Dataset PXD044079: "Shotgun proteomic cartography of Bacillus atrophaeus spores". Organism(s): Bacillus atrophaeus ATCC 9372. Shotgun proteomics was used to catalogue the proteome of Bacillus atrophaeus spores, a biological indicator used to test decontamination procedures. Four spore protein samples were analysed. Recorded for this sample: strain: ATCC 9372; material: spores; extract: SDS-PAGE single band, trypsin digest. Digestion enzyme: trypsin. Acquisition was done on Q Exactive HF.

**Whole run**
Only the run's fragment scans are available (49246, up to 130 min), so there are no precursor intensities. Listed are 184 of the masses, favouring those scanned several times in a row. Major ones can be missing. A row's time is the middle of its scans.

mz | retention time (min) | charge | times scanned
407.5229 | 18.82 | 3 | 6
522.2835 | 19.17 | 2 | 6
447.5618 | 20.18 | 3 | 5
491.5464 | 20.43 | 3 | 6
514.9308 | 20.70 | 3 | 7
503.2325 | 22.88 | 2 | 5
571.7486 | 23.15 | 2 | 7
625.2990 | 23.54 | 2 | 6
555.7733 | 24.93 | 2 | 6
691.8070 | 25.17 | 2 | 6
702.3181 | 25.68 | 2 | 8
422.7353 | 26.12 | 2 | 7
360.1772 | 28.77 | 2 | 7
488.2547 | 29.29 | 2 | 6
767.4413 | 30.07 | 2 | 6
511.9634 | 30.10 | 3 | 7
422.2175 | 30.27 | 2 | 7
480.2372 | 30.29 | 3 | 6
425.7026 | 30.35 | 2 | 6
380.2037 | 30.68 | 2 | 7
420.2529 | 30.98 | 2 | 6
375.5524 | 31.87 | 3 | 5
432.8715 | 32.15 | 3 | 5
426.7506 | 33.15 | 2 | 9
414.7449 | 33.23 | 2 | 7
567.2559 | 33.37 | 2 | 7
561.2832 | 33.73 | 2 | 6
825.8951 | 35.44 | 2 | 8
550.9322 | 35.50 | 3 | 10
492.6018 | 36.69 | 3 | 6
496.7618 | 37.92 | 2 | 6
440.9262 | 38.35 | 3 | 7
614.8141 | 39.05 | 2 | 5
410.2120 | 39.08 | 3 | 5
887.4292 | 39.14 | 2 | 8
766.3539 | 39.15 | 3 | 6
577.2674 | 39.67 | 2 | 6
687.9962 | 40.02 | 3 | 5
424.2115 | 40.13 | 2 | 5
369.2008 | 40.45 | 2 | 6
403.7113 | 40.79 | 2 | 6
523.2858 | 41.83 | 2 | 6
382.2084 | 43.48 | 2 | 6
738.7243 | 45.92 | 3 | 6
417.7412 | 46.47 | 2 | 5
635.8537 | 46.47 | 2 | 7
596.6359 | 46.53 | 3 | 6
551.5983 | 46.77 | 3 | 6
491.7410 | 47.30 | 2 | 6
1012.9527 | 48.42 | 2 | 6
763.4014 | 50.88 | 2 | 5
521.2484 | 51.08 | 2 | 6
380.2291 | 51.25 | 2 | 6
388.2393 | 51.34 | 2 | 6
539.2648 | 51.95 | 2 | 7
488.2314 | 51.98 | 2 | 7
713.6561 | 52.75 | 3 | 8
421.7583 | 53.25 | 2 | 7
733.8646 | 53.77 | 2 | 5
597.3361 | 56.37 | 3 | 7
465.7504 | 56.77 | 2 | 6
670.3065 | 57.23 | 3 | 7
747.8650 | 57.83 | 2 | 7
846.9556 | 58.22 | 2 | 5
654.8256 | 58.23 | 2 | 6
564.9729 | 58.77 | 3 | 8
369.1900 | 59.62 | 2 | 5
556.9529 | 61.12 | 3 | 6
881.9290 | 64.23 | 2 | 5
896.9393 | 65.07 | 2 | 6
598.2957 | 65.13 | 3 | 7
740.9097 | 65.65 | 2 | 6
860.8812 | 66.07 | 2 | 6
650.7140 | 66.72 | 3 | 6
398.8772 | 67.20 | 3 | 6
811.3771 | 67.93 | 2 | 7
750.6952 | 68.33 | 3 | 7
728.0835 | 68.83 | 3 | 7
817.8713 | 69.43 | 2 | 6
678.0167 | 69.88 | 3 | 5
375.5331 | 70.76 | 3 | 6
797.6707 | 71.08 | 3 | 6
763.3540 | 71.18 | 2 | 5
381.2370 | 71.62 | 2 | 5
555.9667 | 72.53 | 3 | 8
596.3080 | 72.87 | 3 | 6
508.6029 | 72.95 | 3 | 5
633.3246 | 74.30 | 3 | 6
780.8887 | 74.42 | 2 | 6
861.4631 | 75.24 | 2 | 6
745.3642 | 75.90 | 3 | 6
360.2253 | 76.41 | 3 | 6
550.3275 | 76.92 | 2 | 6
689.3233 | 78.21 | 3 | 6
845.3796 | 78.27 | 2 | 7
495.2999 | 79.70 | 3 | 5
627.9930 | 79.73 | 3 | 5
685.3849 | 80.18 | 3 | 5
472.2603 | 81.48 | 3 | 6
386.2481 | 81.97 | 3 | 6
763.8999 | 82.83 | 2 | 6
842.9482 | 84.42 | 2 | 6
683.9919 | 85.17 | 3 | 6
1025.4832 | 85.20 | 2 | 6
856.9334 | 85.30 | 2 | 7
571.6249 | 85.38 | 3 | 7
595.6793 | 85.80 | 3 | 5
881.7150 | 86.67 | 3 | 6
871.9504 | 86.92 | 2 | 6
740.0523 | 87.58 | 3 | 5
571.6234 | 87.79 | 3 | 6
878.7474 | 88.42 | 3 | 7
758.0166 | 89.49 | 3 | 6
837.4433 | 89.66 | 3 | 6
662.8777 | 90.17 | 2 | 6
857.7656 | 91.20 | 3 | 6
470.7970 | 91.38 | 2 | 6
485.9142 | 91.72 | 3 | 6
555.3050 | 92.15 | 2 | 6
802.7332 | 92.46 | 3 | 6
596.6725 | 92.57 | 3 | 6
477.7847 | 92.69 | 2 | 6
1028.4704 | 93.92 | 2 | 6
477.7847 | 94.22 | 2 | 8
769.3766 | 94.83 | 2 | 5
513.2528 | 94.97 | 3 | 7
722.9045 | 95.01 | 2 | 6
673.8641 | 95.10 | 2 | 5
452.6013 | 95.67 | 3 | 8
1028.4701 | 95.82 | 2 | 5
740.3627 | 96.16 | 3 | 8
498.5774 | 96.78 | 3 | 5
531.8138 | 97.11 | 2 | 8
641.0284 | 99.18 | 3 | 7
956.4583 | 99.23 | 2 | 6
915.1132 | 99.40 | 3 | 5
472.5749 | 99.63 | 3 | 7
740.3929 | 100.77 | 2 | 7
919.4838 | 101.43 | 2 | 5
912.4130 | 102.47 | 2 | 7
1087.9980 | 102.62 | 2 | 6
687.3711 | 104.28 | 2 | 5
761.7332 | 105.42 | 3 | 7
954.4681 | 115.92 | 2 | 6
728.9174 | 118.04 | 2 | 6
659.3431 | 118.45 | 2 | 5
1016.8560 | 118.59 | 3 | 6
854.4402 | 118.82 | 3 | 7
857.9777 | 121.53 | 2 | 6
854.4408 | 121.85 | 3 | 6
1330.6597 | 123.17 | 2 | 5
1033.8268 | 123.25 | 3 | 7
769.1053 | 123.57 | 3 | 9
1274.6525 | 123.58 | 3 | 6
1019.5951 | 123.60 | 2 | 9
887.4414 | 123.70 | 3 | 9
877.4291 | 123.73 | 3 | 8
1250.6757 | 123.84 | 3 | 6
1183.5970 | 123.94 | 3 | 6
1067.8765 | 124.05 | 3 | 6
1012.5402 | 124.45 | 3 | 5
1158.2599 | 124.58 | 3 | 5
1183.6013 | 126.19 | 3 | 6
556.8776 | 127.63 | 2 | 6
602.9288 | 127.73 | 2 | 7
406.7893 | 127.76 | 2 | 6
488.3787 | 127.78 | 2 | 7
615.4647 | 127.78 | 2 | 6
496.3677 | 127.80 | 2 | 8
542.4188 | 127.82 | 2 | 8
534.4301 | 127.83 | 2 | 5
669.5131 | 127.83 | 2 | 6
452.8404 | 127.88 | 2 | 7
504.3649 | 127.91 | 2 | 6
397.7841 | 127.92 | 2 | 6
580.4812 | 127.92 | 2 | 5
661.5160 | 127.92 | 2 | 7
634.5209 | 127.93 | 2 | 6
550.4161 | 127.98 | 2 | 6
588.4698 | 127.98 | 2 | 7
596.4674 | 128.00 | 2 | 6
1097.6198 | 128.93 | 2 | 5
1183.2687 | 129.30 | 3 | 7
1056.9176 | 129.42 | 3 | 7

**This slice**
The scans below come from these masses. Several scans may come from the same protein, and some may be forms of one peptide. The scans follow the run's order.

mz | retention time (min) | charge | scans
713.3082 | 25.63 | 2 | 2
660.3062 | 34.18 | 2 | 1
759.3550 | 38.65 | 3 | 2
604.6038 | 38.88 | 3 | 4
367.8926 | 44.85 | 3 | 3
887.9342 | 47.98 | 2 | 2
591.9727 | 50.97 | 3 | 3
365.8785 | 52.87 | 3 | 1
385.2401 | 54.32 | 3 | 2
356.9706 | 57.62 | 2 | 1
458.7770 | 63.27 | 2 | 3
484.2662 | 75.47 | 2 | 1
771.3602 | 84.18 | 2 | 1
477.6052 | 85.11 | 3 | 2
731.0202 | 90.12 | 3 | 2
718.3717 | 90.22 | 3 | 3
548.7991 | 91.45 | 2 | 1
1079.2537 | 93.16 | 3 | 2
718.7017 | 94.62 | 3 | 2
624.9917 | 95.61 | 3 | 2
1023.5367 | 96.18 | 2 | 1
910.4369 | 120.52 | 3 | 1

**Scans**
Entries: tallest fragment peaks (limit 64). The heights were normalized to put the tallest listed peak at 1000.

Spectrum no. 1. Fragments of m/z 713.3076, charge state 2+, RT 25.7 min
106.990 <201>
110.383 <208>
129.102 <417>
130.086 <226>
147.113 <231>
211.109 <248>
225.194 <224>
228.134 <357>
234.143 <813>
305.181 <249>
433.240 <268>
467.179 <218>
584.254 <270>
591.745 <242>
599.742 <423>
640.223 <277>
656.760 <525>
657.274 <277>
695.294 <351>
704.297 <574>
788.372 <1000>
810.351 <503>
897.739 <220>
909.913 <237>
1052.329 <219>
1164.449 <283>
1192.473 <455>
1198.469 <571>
Putative peptide: INSDGEPEEGAASK with a sodium ion in place of a proton (+21.982 Da); the site is not settled - 0.90
Peak assignments: 234.14 -> y2 | 704.30 -> p-H2O 2+ | 1198.47 -> y12 | 656.76 -> y13 2+ | 810.35 -> y8 | 1192.47 -> b12 | 599.74 -> y12 2+ | 129.10 -> y1-H2O | 228.13 -> b2 | 695.29 -> b7-H2O | 584.25 -> y6 | 433.24 -> y5 | 305.18 -> y3 | 211.11 -> b2-NH3 | 147.11 -> y1 | 130.09 -> y1-NH3

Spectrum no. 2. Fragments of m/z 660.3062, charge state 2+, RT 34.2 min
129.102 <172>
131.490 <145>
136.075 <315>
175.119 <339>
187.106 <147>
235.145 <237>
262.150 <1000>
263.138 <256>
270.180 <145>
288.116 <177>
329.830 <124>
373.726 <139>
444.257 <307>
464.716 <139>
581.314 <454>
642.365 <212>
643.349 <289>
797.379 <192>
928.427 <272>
Putative peptide: no reliable match

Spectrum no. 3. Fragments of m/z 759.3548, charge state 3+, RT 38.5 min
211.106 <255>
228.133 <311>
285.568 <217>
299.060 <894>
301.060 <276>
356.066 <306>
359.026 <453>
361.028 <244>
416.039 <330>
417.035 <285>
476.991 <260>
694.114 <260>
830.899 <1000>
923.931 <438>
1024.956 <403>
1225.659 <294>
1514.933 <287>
Putative peptide: INSDGEPEEGAASKIEKSDDGK - 0.60
Peak assignments: 830.90 -> y16 2+ | 923.93 -> y18 2+ | 1024.96 -> y20 2+ | 228.13 -> b2 | 211.11 -> b2-NH3

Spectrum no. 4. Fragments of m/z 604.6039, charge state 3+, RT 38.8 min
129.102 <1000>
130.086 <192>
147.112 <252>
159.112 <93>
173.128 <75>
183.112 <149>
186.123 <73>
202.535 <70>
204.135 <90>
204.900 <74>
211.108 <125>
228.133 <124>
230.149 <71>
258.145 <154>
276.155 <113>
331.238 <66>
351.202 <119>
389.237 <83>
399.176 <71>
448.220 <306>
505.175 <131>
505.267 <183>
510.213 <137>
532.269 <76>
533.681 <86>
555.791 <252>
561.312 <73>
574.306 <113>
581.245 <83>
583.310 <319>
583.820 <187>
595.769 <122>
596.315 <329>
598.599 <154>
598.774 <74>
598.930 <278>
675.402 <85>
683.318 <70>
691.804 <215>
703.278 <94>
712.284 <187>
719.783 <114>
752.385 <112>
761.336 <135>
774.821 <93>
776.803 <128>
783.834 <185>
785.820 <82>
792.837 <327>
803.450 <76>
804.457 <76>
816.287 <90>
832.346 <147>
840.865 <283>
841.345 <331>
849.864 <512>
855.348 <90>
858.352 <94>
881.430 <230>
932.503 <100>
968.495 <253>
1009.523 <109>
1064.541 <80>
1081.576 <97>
Against scan 1, the neutral mass is about 386.19 Da heavier. The peaks in common include that scan's b2 and y1. Shifted by that mass, divided by the ion's charge: that scan's y12 2+ to 792.84 (y15 2+ here), y13 2+ to 849.86 (y16 2+ here).
Putative peptide: INSDGEPEEGAASKIEK plus a calcium ion in place of two protons (+37.947 Da), site not determined - 0.90
Peak assignments: 129.10 -> y1-H2O | 849.86 -> y16 2+ | 841.35 -> y16-NH3 2+ | 792.84 -> y15 2+ | 598.93 -> p-NH3 3+ | 147.11 -> y1 | 691.80 -> y13 2+ | 130.09 -> y1-NH3 | 712.28 -> b14 2+ | 783.83 -> y15-H2O 2+ | 258.15 -> y2-H2O | 598.60 -> p-H2O 3+ | 211.11 -> b2-NH3 | 228.13 -> b2 | 276.16 -> y2 | 932.50 -> y9 | 703.28 -> b14-H2O 2+ | 675.40 -> y6 | 389.24 -> y3 | 598.77 -> y11 2+

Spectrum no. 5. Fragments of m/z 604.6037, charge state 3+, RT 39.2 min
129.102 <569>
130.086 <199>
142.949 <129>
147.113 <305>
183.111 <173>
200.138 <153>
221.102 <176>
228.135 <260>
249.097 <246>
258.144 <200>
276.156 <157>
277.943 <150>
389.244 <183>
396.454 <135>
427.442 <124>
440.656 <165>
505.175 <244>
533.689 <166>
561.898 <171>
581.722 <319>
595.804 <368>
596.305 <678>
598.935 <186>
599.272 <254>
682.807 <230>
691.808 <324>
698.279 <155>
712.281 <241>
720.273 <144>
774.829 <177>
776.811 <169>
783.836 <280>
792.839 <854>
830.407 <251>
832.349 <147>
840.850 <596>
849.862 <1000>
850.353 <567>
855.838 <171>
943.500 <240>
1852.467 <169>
Putative peptide: INSDGEPEEGAASKIEK with a calcium ion in place of two protons (+37.947 Da) (unlocalised) - 0.40
Peak assignments: 849.86 -> y16 2+ | 792.84 -> y15 2+ | 840.85 -> y16-H2O 2+ | 129.10 -> y1-H2O | 691.81 -> y13 2+ | 147.11 -> y1 | 783.84 -> y15-H2O 2+ | 228.14 -> b2 | 599.27 -> p-NH3 3+ M+1 | 712.28 -> b14 2+ | 682.81 -> y13-H2O 2+ | 258.14 -> y2-H2O | 130.09 -> y1-NH3 | 598.94 -> p-NH3 3+ | 389.24 -> y3 | 276.16 -> y2 | 200.14 -> a2

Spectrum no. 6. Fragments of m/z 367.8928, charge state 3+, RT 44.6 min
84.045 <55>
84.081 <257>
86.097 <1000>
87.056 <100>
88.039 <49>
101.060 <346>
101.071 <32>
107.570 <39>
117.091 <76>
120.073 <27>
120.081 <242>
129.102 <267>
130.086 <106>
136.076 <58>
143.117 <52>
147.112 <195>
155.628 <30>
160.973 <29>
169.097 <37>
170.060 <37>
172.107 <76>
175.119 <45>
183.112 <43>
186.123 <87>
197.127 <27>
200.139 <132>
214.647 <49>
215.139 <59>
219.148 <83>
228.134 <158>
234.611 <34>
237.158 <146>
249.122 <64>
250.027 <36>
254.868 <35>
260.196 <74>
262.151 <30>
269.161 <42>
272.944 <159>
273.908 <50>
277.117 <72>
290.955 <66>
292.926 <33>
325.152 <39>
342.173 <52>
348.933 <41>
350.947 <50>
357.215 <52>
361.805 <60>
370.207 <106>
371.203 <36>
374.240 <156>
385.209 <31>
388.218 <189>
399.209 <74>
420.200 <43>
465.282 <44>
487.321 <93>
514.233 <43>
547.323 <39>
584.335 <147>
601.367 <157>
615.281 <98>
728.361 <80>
Putative peptide: GKTTLNINIK - 0.99
Peak assignments: 86.10 -> Imm-L/I | 129.10 -> y1-H2O | 84.08 -> Imm-K-NH3 | 147.11 -> y1 | 388.22 -> b4 | 601.37 -> y5 | 374.24 -> y3 | 584.34 -> y5-NH3 | 370.21 -> b4-H2O | 130.09 -> y1-NH3 | 87.06 -> Imm-N | 487.32 -> y4 | 186.12 -> b2 | 260.20 -> y2 | 357.22 -> y3-NH3 | 342.17 -> internal-NIN | 269.16 -> b3-H2O | 169.10 -> b2-NH3

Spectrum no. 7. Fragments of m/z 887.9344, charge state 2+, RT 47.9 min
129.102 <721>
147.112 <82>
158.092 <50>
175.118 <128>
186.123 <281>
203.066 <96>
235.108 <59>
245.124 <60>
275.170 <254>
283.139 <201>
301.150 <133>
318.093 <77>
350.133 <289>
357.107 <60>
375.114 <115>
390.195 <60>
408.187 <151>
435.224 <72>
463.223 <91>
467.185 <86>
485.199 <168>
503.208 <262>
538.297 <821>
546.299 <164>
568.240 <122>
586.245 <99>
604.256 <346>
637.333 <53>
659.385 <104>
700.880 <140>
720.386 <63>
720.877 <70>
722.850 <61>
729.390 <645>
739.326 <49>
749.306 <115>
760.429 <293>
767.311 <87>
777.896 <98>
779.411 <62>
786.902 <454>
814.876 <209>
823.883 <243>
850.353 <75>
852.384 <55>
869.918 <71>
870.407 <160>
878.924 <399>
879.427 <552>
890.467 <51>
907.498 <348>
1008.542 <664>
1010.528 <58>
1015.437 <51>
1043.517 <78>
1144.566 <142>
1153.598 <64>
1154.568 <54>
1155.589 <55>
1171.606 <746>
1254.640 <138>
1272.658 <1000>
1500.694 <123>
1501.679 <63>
Putative peptide: SDDGKTYTFTIRDGAK - 0.99
Peak assignments: 1272.66 -> y11 | 1171.61 -> y10 | 129.10 -> y1-H2O | 1008.54 -> y9 | 729.39 -> y13 2+ | 879.43 -> p-NH3 2+ | 786.90 -> y14 2+ | 878.92 -> p-H2O 2+ | 907.50 -> y8 | 604.26 -> b6 | 760.43 -> y7 | 186.12 -> internal-GK | 503.21 -> b5 | 275.17 -> y3 | 814.88 -> b15 2+ | 485.20 -> b5-H2O | 546.30 -> y5 | 700.88 -> y12 2+ | 1254.64 -> y11-H2O | 301.15 -> internal-DGK | 1500.69 -> b13 | 375.11 -> b4 | 749.31 -> b7-H2O | 659.39 -> y6 | 586.25 -> b6-H2O | 777.90 -> y14-H2O 2+ | 203.07 -> b2 | 767.31 -> b7 | 147.11 -> y1 | 318.09 -> b3 | 850.35 -> b8-H2O | 720.88 -> y13-NH3 2+ | 1153.60 -> y10-H2O | 720.39 -> y13-H2O 2+ | 390.20 -> y4 | 357.11 -> b4-H2O | 1015.44 -> b9 | 890.47 -> y8-NH3 | 739.33 -> a7

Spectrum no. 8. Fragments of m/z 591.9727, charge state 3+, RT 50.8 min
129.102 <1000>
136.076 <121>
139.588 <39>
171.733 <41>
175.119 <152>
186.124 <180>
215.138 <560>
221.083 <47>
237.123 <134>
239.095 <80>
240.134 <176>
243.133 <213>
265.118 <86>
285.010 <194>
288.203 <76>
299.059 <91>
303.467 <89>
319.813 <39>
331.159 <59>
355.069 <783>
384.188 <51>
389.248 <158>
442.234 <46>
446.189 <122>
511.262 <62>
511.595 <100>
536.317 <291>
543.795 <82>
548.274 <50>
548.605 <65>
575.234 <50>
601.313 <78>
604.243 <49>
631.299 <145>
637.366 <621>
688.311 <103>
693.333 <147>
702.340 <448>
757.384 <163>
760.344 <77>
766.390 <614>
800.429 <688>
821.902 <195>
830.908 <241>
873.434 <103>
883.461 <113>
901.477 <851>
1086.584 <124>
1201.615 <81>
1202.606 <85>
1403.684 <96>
Putative peptide: IEKSDDGKTYTFTIR - 0.99
Peak assignments: 901.48 -> y7 | 800.43 -> y6 | 637.37 -> y5 | 766.39 -> y13 2+ | 215.14 -> a2 | 702.34 -> y12 2+ | 536.32 -> y4 | 830.91 -> y14 2+ | 243.13 -> b2 | 821.90 -> y14-H2O 2+ | 186.12 -> y3-H2O 2+ | 757.38 -> y13-H2O 2+ | 389.25 -> y3 | 175.12 -> y1 | 693.33 -> b12 2+ | 237.12 -> internal-TY-CO | 1086.58 -> y9 | 446.19 -> internal-KSDD | 136.08 -> Imm-Y | 883.46 -> y7-H2O | 873.43 -> b8 | 688.31 -> b6 | 511.60 -> y13 3+ M+1 | 1403.68 -> y12 | 265.12 -> internal-TY | 543.80 -> y9 2+ | 1201.62 -> y10 | 601.31 -> y10 2+ | 288.20 -> y2 | 511.26 -> y13 3+ | 331.16 -> internal-KSD | 442.23 -> y7-H2O 2+

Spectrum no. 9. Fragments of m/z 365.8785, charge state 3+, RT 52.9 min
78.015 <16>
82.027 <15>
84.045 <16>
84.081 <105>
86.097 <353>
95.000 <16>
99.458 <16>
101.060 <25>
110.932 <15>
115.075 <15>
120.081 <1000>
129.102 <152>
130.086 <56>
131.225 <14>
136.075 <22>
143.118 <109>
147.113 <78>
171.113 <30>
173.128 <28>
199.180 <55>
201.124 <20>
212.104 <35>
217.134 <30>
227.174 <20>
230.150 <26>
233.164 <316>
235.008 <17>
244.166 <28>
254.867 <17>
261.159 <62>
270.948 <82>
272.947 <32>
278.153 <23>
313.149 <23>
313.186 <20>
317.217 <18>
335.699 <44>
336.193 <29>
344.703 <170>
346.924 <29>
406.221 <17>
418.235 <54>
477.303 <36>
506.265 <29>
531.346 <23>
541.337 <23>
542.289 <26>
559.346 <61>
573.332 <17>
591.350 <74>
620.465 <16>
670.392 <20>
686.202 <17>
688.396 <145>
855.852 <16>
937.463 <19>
Putative peptide: FLFPNTTKK - 0.99
Peak assignments: 120.08 -> Imm-F | 86.10 -> Imm-L/I | 233.16 -> a2 | 344.70 -> y6 2+ | 129.10 -> y1-H2O | 688.40 -> y6 | 84.08 -> Imm-K-NH3 | 147.11 -> y1 | 591.35 -> y5 | 261.16 -> b2 | 130.09 -> y1-NH3 | 418.24 -> y7 2+ | 335.70 -> y6-H2O 2+ | 477.30 -> y4 | 212.10 -> internal-PN | 336.19 -> y6-NH3 2+ | 230.15 -> y4-H2O 2+ | 313.15 -> internal-PNT | 670.39 -> y6-H2O | 573.33 -> y5-H2O

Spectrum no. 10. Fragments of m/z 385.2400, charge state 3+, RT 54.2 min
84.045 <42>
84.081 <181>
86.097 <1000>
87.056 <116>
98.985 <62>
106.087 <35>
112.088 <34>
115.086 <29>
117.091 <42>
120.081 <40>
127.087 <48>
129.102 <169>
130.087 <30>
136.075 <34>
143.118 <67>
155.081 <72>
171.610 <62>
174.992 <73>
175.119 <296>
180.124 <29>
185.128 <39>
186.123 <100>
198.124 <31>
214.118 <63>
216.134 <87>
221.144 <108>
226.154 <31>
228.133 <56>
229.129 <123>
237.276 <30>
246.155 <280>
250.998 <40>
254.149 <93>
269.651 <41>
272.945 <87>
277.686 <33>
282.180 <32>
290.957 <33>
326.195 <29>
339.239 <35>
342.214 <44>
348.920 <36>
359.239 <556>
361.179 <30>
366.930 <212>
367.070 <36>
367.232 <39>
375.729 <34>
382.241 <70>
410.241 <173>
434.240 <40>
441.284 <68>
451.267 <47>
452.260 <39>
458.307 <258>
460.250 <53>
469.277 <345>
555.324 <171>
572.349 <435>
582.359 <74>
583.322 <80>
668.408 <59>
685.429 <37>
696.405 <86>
Putative peptide: SKGPVINVLAR - 0.98
Peak assignments: 86.10 -> Imm-L/I | 359.24 -> y3 | 572.35 -> y5 | 469.28 -> b5 | 175.12 -> y1 | 246.16 -> y2 | 458.31 -> y4 | 84.08 -> Imm-K-NH3 | 555.32 -> y5-NH3 | 229.13 -> y2-NH3 | 87.06 -> Imm-N | 221.14 -> y4-NH3 2+ | 186.12 -> internal-KG | 254.15 -> internal-GPV | 216.13 -> b2 | 696.41 -> b7 | 582.36 -> b6 | 155.08 -> internal-GP | 382.24 -> internal-KGPV | 441.28 -> y8 2+ | 214.12 -> internal-NV | 171.61 -> y3-NH3 2+ | 668.41 -> y6-NH3 | 228.13 -> internal-IN | 127.09 -> internal-GP-CO | 451.27 -> b5-H2O | 342.21 -> y3-NH3 | 185.13 -> internal-LA | 367.23 -> internal-GPVI | 685.43 -> y6 | 112.09 -> Imm-R-NH3 | 198.12 -> b2-H2O | 180.12 -> y3 2+

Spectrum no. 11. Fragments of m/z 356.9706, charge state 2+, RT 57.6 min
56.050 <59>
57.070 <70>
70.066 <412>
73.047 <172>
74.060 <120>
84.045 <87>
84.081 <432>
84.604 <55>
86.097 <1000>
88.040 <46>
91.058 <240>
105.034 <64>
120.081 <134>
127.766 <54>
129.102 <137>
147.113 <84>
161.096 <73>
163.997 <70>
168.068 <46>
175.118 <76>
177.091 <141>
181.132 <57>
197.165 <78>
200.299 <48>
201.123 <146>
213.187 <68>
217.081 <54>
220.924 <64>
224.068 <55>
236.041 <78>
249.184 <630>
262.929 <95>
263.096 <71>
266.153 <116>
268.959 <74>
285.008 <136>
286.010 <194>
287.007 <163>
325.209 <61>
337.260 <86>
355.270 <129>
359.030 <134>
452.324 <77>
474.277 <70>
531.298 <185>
Putative peptide: no peptide assigned

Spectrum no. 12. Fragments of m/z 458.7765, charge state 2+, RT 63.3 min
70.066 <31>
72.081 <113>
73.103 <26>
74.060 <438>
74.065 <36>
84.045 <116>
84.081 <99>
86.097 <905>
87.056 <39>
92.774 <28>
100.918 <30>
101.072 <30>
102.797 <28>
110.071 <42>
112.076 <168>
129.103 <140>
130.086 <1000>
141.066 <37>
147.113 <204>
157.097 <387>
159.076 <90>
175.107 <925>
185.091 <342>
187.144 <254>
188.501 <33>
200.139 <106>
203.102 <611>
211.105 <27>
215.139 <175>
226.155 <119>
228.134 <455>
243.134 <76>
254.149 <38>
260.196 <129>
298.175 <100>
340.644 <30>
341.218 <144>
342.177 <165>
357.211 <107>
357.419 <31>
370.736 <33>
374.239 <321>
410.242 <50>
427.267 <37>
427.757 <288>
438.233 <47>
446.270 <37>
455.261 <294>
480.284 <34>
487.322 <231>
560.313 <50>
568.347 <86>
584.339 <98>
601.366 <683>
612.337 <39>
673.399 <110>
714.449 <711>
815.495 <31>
Against scan 6, this peptide measures about 185.12 Da lighter. The peaks in common include scan 6's y1, y2, y3, y4 and y5. Moved by the same mass: that scan's b4 to 203.10 (b2 here).
Putative peptide: TTLNINIK - 0.99
Peak assignments: 130.09 -> y1-NH3 | 175.11 -> a2 | 86.10 -> Imm-L/I | 714.45 -> y6 | 601.37 -> y5 | 203.10 -> b2 | 228.13 -> internal-LN | 74.06 -> a1 | 185.09 -> b2-H2O | 374.24 -> y3 | 455.26 -> internal-LNIN | 187.14 -> internal-TL-CO | 487.32 -> y4 | 147.11 -> y1 | 215.14 -> internal-TL | 342.18 -> internal-NIN | 341.22 -> internal-LNI | 129.10 -> y1-H2O | 260.20 -> y2 | 357.21 -> y3-NH3 | 200.14 -> internal-LN-CO | 298.18 -> b3-H2O | 84.08 -> Imm-K-NH3 | 584.34 -> y5-NH3 | 87.06 -> Imm-N | 815.50 -> y7

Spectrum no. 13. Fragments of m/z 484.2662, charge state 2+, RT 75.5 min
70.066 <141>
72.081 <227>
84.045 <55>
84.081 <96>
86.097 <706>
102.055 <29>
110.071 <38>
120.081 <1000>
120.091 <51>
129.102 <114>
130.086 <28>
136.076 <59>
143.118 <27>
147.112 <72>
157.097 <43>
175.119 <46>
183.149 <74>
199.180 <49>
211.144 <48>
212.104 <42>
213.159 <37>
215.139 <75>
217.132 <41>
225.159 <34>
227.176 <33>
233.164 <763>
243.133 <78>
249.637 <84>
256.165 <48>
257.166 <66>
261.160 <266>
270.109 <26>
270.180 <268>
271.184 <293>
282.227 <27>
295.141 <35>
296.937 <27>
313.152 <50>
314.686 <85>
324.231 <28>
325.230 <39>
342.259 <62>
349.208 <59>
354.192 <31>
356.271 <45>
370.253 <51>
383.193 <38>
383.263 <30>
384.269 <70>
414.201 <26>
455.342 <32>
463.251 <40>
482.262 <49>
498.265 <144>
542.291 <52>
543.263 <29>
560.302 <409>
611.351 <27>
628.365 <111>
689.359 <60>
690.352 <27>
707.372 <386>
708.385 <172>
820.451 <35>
Relative to scan 9, the neutral mass is about 128.10 Da lighter. Shared peaks include scan 9's b2 and y1. Shifted by that mass, divided by the ion's charge: that scan's y4 to 349.21 (y3 here), y5 to 463.25 (y4 here), y6 to 560.30 (y5 here), y7 2+ to 354.19 (y6 2+ here).
Putative peptide: FLFPNTTK - 0.99
Peak assignments: 120.08 -> Imm-F | 233.16 -> a2 | 86.10 -> Imm-L/I | 560.30 -> y5 | 707.37 -> y6 | 261.16 -> b2 | 70.07 -> Imm-P | 129.10 -> y1-H2O | 84.08 -> Imm-K-NH3 | 147.11 -> y1 | 689.36 -> y6-H2O | 349.21 -> y3 | 542.29 -> y5-H2O | 313.15 -> internal-PNT | 212.10 -> internal-PN | 463.25 -> y4 | 295.14 -> internal-PNT-H2O | 820.45 -> y7 | 354.19 -> y6 2+ | 130.09 -> y1-NH3 | 414.20 -> internal-PNTT

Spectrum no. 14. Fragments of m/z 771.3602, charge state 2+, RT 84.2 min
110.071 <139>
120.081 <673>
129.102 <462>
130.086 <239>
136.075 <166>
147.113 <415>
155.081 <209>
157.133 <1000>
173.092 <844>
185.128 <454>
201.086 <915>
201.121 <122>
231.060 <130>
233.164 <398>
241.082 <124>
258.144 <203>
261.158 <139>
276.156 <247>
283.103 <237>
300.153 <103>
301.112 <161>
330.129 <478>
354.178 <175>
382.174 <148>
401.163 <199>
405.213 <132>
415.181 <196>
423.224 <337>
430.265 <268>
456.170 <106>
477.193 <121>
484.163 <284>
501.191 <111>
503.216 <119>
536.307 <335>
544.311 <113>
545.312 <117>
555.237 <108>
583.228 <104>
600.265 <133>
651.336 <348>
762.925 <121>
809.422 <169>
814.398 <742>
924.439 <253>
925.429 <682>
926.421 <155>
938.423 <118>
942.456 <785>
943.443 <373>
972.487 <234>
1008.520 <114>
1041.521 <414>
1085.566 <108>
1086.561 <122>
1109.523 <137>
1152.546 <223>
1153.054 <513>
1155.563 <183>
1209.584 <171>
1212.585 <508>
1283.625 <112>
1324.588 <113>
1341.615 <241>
Putative peptide: AEEGNVQYDLFEK - 0.99
Peak assignments: 201.09 -> b2 | 173.09 -> a2 | 942.46 -> y7 | 814.40 -> y6 | 925.43 -> y7-NH3 | 120.08 -> Imm-F | 1212.59 -> y10 | 330.13 -> b3 | 129.10 -> y1-H2O | 147.11 -> y1 | 1041.52 -> y8 | 233.16 -> internal-LF-CO | 651.34 -> y5 | 423.22 -> y3 | 536.31 -> y4 | 484.16 -> b5-NH3 | 924.44 -> y7-H2O | 276.16 -> y2 | 1341.62 -> y11 | 130.09 -> y1-NH3 | 283.10 -> internal-EGN-H2O | 258.14 -> y2-H2O | 1155.56 -> y9 | 136.08 -> Imm-Y | 301.11 -> internal-EGN | 261.16 -> internal-LF | 600.27 -> b6 | 405.21 -> y3-H2O | 1324.59 -> y11-NH3 | 501.19 -> b5 | 583.23 -> b6-NH3

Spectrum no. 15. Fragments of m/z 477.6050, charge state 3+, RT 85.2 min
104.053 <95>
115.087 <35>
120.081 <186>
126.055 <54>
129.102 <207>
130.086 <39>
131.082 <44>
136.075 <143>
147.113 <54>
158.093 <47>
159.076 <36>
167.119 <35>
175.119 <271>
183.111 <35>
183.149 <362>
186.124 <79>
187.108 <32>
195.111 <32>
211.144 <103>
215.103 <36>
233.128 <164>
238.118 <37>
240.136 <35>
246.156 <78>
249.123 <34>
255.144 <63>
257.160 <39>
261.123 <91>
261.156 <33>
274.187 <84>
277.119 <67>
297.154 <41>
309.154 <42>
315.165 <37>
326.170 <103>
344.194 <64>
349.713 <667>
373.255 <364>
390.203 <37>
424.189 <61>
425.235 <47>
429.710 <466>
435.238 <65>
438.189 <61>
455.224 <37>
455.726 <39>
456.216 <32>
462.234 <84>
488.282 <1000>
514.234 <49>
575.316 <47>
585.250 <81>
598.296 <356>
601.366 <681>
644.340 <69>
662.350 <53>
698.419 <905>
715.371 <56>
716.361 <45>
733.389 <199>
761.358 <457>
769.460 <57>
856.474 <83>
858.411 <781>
Putative peptide: GKEFLSAPLDVVR - 0.99
Peak assignments: 488.28 -> y4 | 698.42 -> y6 | 601.37 -> y5 | 349.71 -> y6 2+ | 373.26 -> y3 | 183.15 -> internal-PL-CO | 175.12 -> y1 | 733.39 -> b7 | 120.08 -> Imm-F | 211.14 -> internal-PL | 326.17 -> internal-PLD | 462.23 -> b4 | 274.19 -> y2 | 186.12 -> b2 | 644.34 -> b6-H2O | 277.12 -> internal-EF | 769.46 -> y7 | 715.37 -> b7-H2O | 662.35 -> b6 | 575.32 -> b5 | 158.09 -> y1-NH3 | 425.24 -> internal-PLDV | 716.36 -> b7-NH3 | 131.08 -> internal-SA-CO | 297.15 -> b3-H2O | 257.16 -> y2-NH3 | 315.17 -> b3 | 390.20 -> internal-EFL | 159.08 -> internal-SA | 215.10 -> internal-DV | 249.12 -> internal-EF-CO | 187.11 -> internal-DV-CO

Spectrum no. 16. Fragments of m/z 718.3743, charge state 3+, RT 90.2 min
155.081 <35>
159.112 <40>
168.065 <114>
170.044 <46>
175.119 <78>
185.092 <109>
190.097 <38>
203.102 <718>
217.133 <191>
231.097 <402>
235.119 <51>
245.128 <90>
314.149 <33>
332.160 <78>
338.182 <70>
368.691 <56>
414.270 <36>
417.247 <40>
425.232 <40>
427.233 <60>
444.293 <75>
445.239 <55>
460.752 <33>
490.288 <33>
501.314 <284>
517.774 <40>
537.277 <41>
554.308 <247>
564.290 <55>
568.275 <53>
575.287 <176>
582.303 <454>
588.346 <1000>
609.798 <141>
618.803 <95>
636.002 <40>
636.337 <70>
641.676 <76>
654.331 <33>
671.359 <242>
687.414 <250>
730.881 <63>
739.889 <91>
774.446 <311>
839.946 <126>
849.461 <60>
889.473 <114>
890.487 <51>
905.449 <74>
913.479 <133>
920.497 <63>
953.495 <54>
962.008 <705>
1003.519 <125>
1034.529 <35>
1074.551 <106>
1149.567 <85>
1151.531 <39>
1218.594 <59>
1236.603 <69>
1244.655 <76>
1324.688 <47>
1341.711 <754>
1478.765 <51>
Putative peptide: TEPFSLHPGLANDSVSGGVIR - 0.99
Peak assignments: 588.35 -> y6 | 1341.71 -> y14 | 203.10 -> a2 | 962.01 -> y19 2+ | 582.30 -> internal-PFSLH | 231.10 -> b2 | 774.45 -> y8 | 501.31 -> y5 | 687.41 -> y7 | 671.36 -> y14 2+ | 217.13 -> internal-PF-CO | 913.48 -> y18 2+ | 839.95 -> y17 2+ | 1003.52 -> y10 | 889.47 -> y9 | 1074.55 -> y11 | 739.89 -> y15 2+ | 245.13 -> internal-PF | 332.16 -> internal-PFS | 175.12 -> y1 | 641.68 -> y19 3+ | 1244.66 -> y13 | 444.29 -> y4 | 338.18 -> internal-SLH | 730.88 -> y15-H2O 2+ | 445.24 -> y9 2+ | 953.50 -> y19-NH3 2+ | 568.28 -> internal-PGLAND | 235.12 -> internal-HP | 1478.77 -> y15 | 1324.69 -> y14-NH3 | 155.08 -> internal-PG | 314.15 -> internal-PFS-H2O

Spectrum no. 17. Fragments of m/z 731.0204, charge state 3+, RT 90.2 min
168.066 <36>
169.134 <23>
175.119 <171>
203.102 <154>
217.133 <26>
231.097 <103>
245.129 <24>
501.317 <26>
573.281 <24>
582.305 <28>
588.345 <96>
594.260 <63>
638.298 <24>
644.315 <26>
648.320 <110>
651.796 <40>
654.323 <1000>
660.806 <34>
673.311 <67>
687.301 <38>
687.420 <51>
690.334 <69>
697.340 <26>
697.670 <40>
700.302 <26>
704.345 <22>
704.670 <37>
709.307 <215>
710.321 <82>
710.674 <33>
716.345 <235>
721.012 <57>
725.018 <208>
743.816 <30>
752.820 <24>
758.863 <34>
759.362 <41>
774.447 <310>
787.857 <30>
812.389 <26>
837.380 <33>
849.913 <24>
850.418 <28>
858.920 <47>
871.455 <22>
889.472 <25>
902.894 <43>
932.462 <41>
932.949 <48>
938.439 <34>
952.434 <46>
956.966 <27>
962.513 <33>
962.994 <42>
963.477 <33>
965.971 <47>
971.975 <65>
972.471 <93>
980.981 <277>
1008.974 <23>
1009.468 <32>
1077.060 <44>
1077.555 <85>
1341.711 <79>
Putative peptide: not identified

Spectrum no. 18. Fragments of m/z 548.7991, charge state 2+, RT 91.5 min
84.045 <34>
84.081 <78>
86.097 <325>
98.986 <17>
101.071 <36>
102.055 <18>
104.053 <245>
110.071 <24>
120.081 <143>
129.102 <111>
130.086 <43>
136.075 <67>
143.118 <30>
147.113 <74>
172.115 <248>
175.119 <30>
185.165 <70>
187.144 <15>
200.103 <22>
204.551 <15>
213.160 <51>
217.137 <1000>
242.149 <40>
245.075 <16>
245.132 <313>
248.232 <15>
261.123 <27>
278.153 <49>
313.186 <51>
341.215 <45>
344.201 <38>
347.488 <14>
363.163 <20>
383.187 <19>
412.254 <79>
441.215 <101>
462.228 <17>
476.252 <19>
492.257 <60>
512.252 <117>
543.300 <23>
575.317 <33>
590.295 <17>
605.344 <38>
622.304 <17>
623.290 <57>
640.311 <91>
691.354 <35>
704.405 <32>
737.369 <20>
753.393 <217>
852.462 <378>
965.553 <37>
Putative peptide: MIVLQAYMK - 0.99
Peak assignments: 217.14 -> a2 | 852.46 -> y7 | 86.10 -> Imm-L/I | 245.13 -> b2 | 104.05 -> Imm-M | 753.39 -> y6 | 512.25 -> y4 | 129.10 -> y1-H2O | 441.22 -> y3 | 640.31 -> y5 | 412.25 -> internal-VLQA | 84.08 -> Imm-K-NH3 | 147.11 -> y1 | 185.17 -> internal-IV-CO | 136.08 -> Imm-Y | 623.29 -> y5-NH3 | 313.19 -> internal-LQA | 213.16 -> internal-IV | 278.15 -> y2 | 341.22 -> internal-VLQ | 130.09 -> y1-NH3 | 242.15 -> internal-LQ | 344.20 -> b3 | 965.55 -> y8 | 101.07 -> Imm-Q | 84.05 -> Imm-Q-NH3 | 261.12 -> y2-NH3 | 200.10 -> internal-QA | 363.16 -> internal-QAY | 476.25 -> internal-LQAY

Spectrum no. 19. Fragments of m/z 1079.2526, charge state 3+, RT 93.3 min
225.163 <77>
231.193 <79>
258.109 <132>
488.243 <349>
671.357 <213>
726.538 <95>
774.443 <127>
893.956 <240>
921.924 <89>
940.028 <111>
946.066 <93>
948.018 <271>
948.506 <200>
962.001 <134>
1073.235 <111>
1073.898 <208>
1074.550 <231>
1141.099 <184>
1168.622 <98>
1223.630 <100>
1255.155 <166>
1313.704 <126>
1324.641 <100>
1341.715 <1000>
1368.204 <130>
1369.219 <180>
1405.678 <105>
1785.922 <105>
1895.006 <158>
Compared with scan 16, the neutral mass is about 1082.63 Da heavier. The peaks in common include scan 16's y8, y11, y14, y14 2+ and y19 2+.
Putative peptide: GKTTLNINIKTEPFSLHPGLANDSVSGGVIR - 0.60
Peak assignments: 1341.72 -> y14 | 948.02 -> b17 2+ | 1074.55 -> y11 | 671.36 -> y14 2+ | 1141.10 -> y22 2+ | 962.00 -> y19 2+ | 1368.20 -> b26 2+ | 774.44 -> y8 | 1073.24 -> p-H2O 3+

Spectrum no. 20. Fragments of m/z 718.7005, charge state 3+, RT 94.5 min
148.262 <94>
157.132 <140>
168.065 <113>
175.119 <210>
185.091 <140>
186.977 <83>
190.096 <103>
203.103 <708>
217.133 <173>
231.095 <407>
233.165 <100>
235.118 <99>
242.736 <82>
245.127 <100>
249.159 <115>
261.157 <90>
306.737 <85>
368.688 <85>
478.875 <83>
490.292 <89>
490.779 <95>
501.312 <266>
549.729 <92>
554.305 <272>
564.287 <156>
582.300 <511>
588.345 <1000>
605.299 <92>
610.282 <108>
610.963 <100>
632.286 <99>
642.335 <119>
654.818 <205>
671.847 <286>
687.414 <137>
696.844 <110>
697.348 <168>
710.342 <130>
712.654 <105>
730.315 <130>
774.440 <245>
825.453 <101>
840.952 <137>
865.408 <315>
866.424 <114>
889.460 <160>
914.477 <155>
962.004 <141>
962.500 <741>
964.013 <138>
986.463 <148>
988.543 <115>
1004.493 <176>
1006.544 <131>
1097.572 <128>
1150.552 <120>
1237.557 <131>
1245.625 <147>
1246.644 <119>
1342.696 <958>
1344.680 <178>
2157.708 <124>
Relative to scan 16, this peptide measures about 0.98 Da heavier. The peaks in common include scan 16's b2, y1, y5, y6, y7, y8 and y9. Moved by the same mass, divided by the ion's charge: that scan's y10 to 1004.49, y13 to 1245.63, y14 to 1342.70, y14 2+ to 671.85, y19 2+ to 962.50.
Putative peptide: TEPFSLHPGLAN(deam)DSVSGGVIR - 0.99
Peak assignments: 588.35 -> y6 | 1342.70 -> y14 | 962.50 -> y19 2+ | 203.10 -> a2 | 582.30 -> internal-PFSLH | 231.10 -> b2 | 671.85 -> y14 2+ | 501.31 -> y5 | 774.44 -> y8 | 175.12 -> y1 | 1004.49 -> y10 | 217.13 -> internal-PF-CO | 889.46 -> y9 | 1245.63 -> y13 | 687.41 -> y7 | 245.13 -> internal-PF | 235.12 -> internal-HP

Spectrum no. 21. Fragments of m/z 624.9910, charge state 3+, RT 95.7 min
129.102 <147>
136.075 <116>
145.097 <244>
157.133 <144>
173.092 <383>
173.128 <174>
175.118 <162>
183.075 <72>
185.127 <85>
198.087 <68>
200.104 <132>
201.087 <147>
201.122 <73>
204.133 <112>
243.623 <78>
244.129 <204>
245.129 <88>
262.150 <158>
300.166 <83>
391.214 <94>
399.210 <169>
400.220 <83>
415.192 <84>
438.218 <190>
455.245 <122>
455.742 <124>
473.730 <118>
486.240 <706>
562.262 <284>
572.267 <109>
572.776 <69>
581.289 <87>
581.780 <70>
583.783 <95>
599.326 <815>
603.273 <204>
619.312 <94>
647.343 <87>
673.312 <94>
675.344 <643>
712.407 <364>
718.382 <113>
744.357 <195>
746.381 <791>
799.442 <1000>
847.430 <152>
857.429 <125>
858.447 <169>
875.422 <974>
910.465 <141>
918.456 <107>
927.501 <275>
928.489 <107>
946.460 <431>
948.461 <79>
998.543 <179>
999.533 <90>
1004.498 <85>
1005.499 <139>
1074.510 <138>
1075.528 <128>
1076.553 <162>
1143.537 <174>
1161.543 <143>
Putative peptide: REEFLAEAQSLLSHSR - 0.99
Peak assignments: 799.44 -> y7 | 875.42 -> b7 | 599.33 -> y5 | 746.38 -> b6 | 486.24 -> y4 | 675.34 -> b5 | 946.46 -> b8 | 173.09 -> internal-AE-CO | 712.41 -> y6 | 562.26 -> b4 | 927.50 -> y8 | 438.22 -> b7 2+ | 998.54 -> y9 | 1143.54 -> b10-H2O | 173.13 -> internal-SL-CO | 399.21 -> y3 | 175.12 -> y1 | 262.15 -> y2 | 847.43 -> a7 | 201.09 -> internal-AE | 157.13 -> internal-LA-CO | 1161.54 -> b10 | 910.47 -> y8-NH3 | 1074.51 -> b9 | 200.10 -> internal-AQ | 455.74 -> y8-NH3 2+ | 455.25 -> y8-H2O 2+ | 473.73 -> b8 2+ | 718.38 -> a6 | 572.27 -> b10-H2O 2+ | 619.31 -> p-NH3 3+ | 391.21 -> y7-H2O 2+ | 245.13 -> y2-NH3 | 647.34 -> y12-H2O 2+ | 581.29 -> b10 2+ | 185.13 -> internal-LA | 415.19 -> b3 | 400.22 -> y7 2+ | 300.17 -> y5 2+ | 243.62 -> y4 2+ | 201.12 -> internal-SL | 183.08 -> internal-AE-H2O | 572.78 -> b10-NH3 2+

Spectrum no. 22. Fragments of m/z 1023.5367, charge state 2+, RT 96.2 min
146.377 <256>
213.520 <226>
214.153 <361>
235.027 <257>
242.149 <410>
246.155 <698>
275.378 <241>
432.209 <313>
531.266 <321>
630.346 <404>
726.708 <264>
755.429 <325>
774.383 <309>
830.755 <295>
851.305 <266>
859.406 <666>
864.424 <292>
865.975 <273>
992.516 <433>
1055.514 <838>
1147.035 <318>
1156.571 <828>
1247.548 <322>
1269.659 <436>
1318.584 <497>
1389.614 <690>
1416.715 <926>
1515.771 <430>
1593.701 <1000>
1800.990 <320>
Putative peptide: unassigned

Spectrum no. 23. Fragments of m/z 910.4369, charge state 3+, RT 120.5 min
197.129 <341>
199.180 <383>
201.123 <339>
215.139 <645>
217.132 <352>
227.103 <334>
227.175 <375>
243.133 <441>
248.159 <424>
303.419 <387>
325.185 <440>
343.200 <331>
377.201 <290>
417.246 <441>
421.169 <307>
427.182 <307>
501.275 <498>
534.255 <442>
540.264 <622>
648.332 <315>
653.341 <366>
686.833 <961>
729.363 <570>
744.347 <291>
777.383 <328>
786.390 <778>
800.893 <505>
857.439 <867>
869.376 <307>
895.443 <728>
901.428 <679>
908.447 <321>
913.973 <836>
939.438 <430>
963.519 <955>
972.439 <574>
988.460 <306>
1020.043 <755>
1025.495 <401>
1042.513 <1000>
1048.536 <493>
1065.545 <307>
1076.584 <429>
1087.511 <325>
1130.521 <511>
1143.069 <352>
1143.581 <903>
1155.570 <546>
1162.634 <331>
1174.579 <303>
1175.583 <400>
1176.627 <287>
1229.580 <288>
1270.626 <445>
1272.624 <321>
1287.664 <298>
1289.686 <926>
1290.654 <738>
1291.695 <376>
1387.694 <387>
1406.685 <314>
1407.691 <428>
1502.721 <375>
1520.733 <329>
Putative peptide: YAGELIEYPFSSTDLFNQLYETK picked at isotope +1 - 0.90
Peak assignments: 1042.51 -> y8 | 895.44 -> y7 | 540.26 -> y4 | 1270.63 -> y10 | 534.26 -> b5 | 939.44 -> b8 | 248.16 -> y2 | 1025.50 -> y8-NH3 | 653.34 -> y5 | 421.17 -> b4 | 377.20 -> y3

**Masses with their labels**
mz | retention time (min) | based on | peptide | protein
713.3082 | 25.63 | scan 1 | INSDGEPEEGAASK, carrying a sodium ion in place of a proton (+21.982 Da) at an undetermined site | Oligopeptide ABC transporter (Binding lipoprotein) (A0ABM5LUU7)
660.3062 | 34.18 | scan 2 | unassigned | -
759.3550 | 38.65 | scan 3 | INSDGEPEEGAASKIEKSDDGK (uncertain) | Oligopeptide ABC transporter (Binding lipoprotein) (A0ABM5LUU7), if the peptide is right
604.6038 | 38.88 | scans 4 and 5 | INSDGEPEEGAASKIEK with a calcium ion in place of two protons (+37.947 Da) (unlocalised) | Oligopeptide ABC transporter (Binding lipoprotein) (A0ABM5LUU7)
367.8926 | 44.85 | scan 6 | GKTTLNINIK | Oligopeptide ABC transporter (Binding lipoprotein) (A0ABM5LUU7)
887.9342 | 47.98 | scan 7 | SDDGKTYTFTIRDGAK | Oligopeptide ABC transporter (Binding lipoprotein) (A0ABM5LUU7)
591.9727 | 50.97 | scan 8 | IEKSDDGKTYTFTIR | Oligopeptide ABC transporter (Binding lipoprotein) (A0ABM5LUU7)
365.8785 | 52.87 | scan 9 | FLFPNTTKK | Oligoribonuclease (NanoRNAse), 3',5'-bisphosphate nucleotidase (A0ABM5M057)
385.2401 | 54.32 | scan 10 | SKGPVINVLAR | Oligoribonuclease (NanoRNAse), 3',5'-bisphosphate nucleotidase (A0ABM5M057)
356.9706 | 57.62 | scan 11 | unassigned | -
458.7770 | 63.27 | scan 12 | TTLNINIK | Oligopeptide ABC transporter (Binding lipoprotein) (A0ABM5LUU7)
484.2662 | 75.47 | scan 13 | FLFPNTTK | Oligoribonuclease (NanoRNAse), 3',5'-bisphosphate nucleotidase (A0ABM5M057)
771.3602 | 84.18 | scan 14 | AEEGNVQYDLFEK | ABM domain-containing protein (A0ABM5M4A9)
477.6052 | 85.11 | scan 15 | GKEFLSAPLDVVR | ABM domain-containing protein (A0ABM5M4A9)
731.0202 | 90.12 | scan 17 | unassigned | -
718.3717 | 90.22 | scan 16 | TEPFSLHPGLANDSVSGGVIR | Oligopeptide ABC transporter (Binding lipoprotein) (A0ABM5LUU7)
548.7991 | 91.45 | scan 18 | MIVLQAYMK | ABM domain-containing protein (A0ABM5M4A9)
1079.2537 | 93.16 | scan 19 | GKTTLNINIKTEPFSLHPGLANDSVSGGVIR (uncertain) | Oligopeptide ABC transporter (Binding lipoprotein) (A0ABM5LUU7), if the peptide is right
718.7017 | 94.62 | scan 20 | TEPFSLHPGLAN(deam)DSVSGGVIR | Oligopeptide ABC transporter (Binding lipoprotein) (A0ABM5LUU7)
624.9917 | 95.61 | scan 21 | REEFLAEAQSLLSHSR | ABM domain-containing protein (A0ABM5M4A9)
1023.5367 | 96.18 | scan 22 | unassigned | -
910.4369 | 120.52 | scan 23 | YAGELIEYPFSSTDLFNQLYETK picked at isotope +1 | Oligoribonuclease (NanoRNAse), 3',5'-bisphosphate nucleotidase (A0ABM5M057)

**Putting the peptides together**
- Scans 1, 4, 6, 7, 8, 12, 16 and 20: 7 peptides of Oligopeptide ABC transporter (Binding lipoprotein) (BATR1942_03350, A0ABM5LUU7). These scans cover residues 38-68 and 77-109 of its 545 residues. Scans 3, 5 and 19 may belong here too.
- Scans 9, 10, 13 and 23: 4 peptides of Oligoribonuclease (NanoRNAse), 3',5'-bisphosphate nucleotidase (BATR1942_12420, A0ABM5M057). These scans cover residues 160-168, 172-194 and 267-277 of its 313 residues.
- Scans 14, 15, 18 and 21: 4 peptides of ABM domain-containing protein (BATR1942_20645, A0ABM5M4A9). These scans cover residues 1-9, 15-43 and 78-90 of its 95 residues.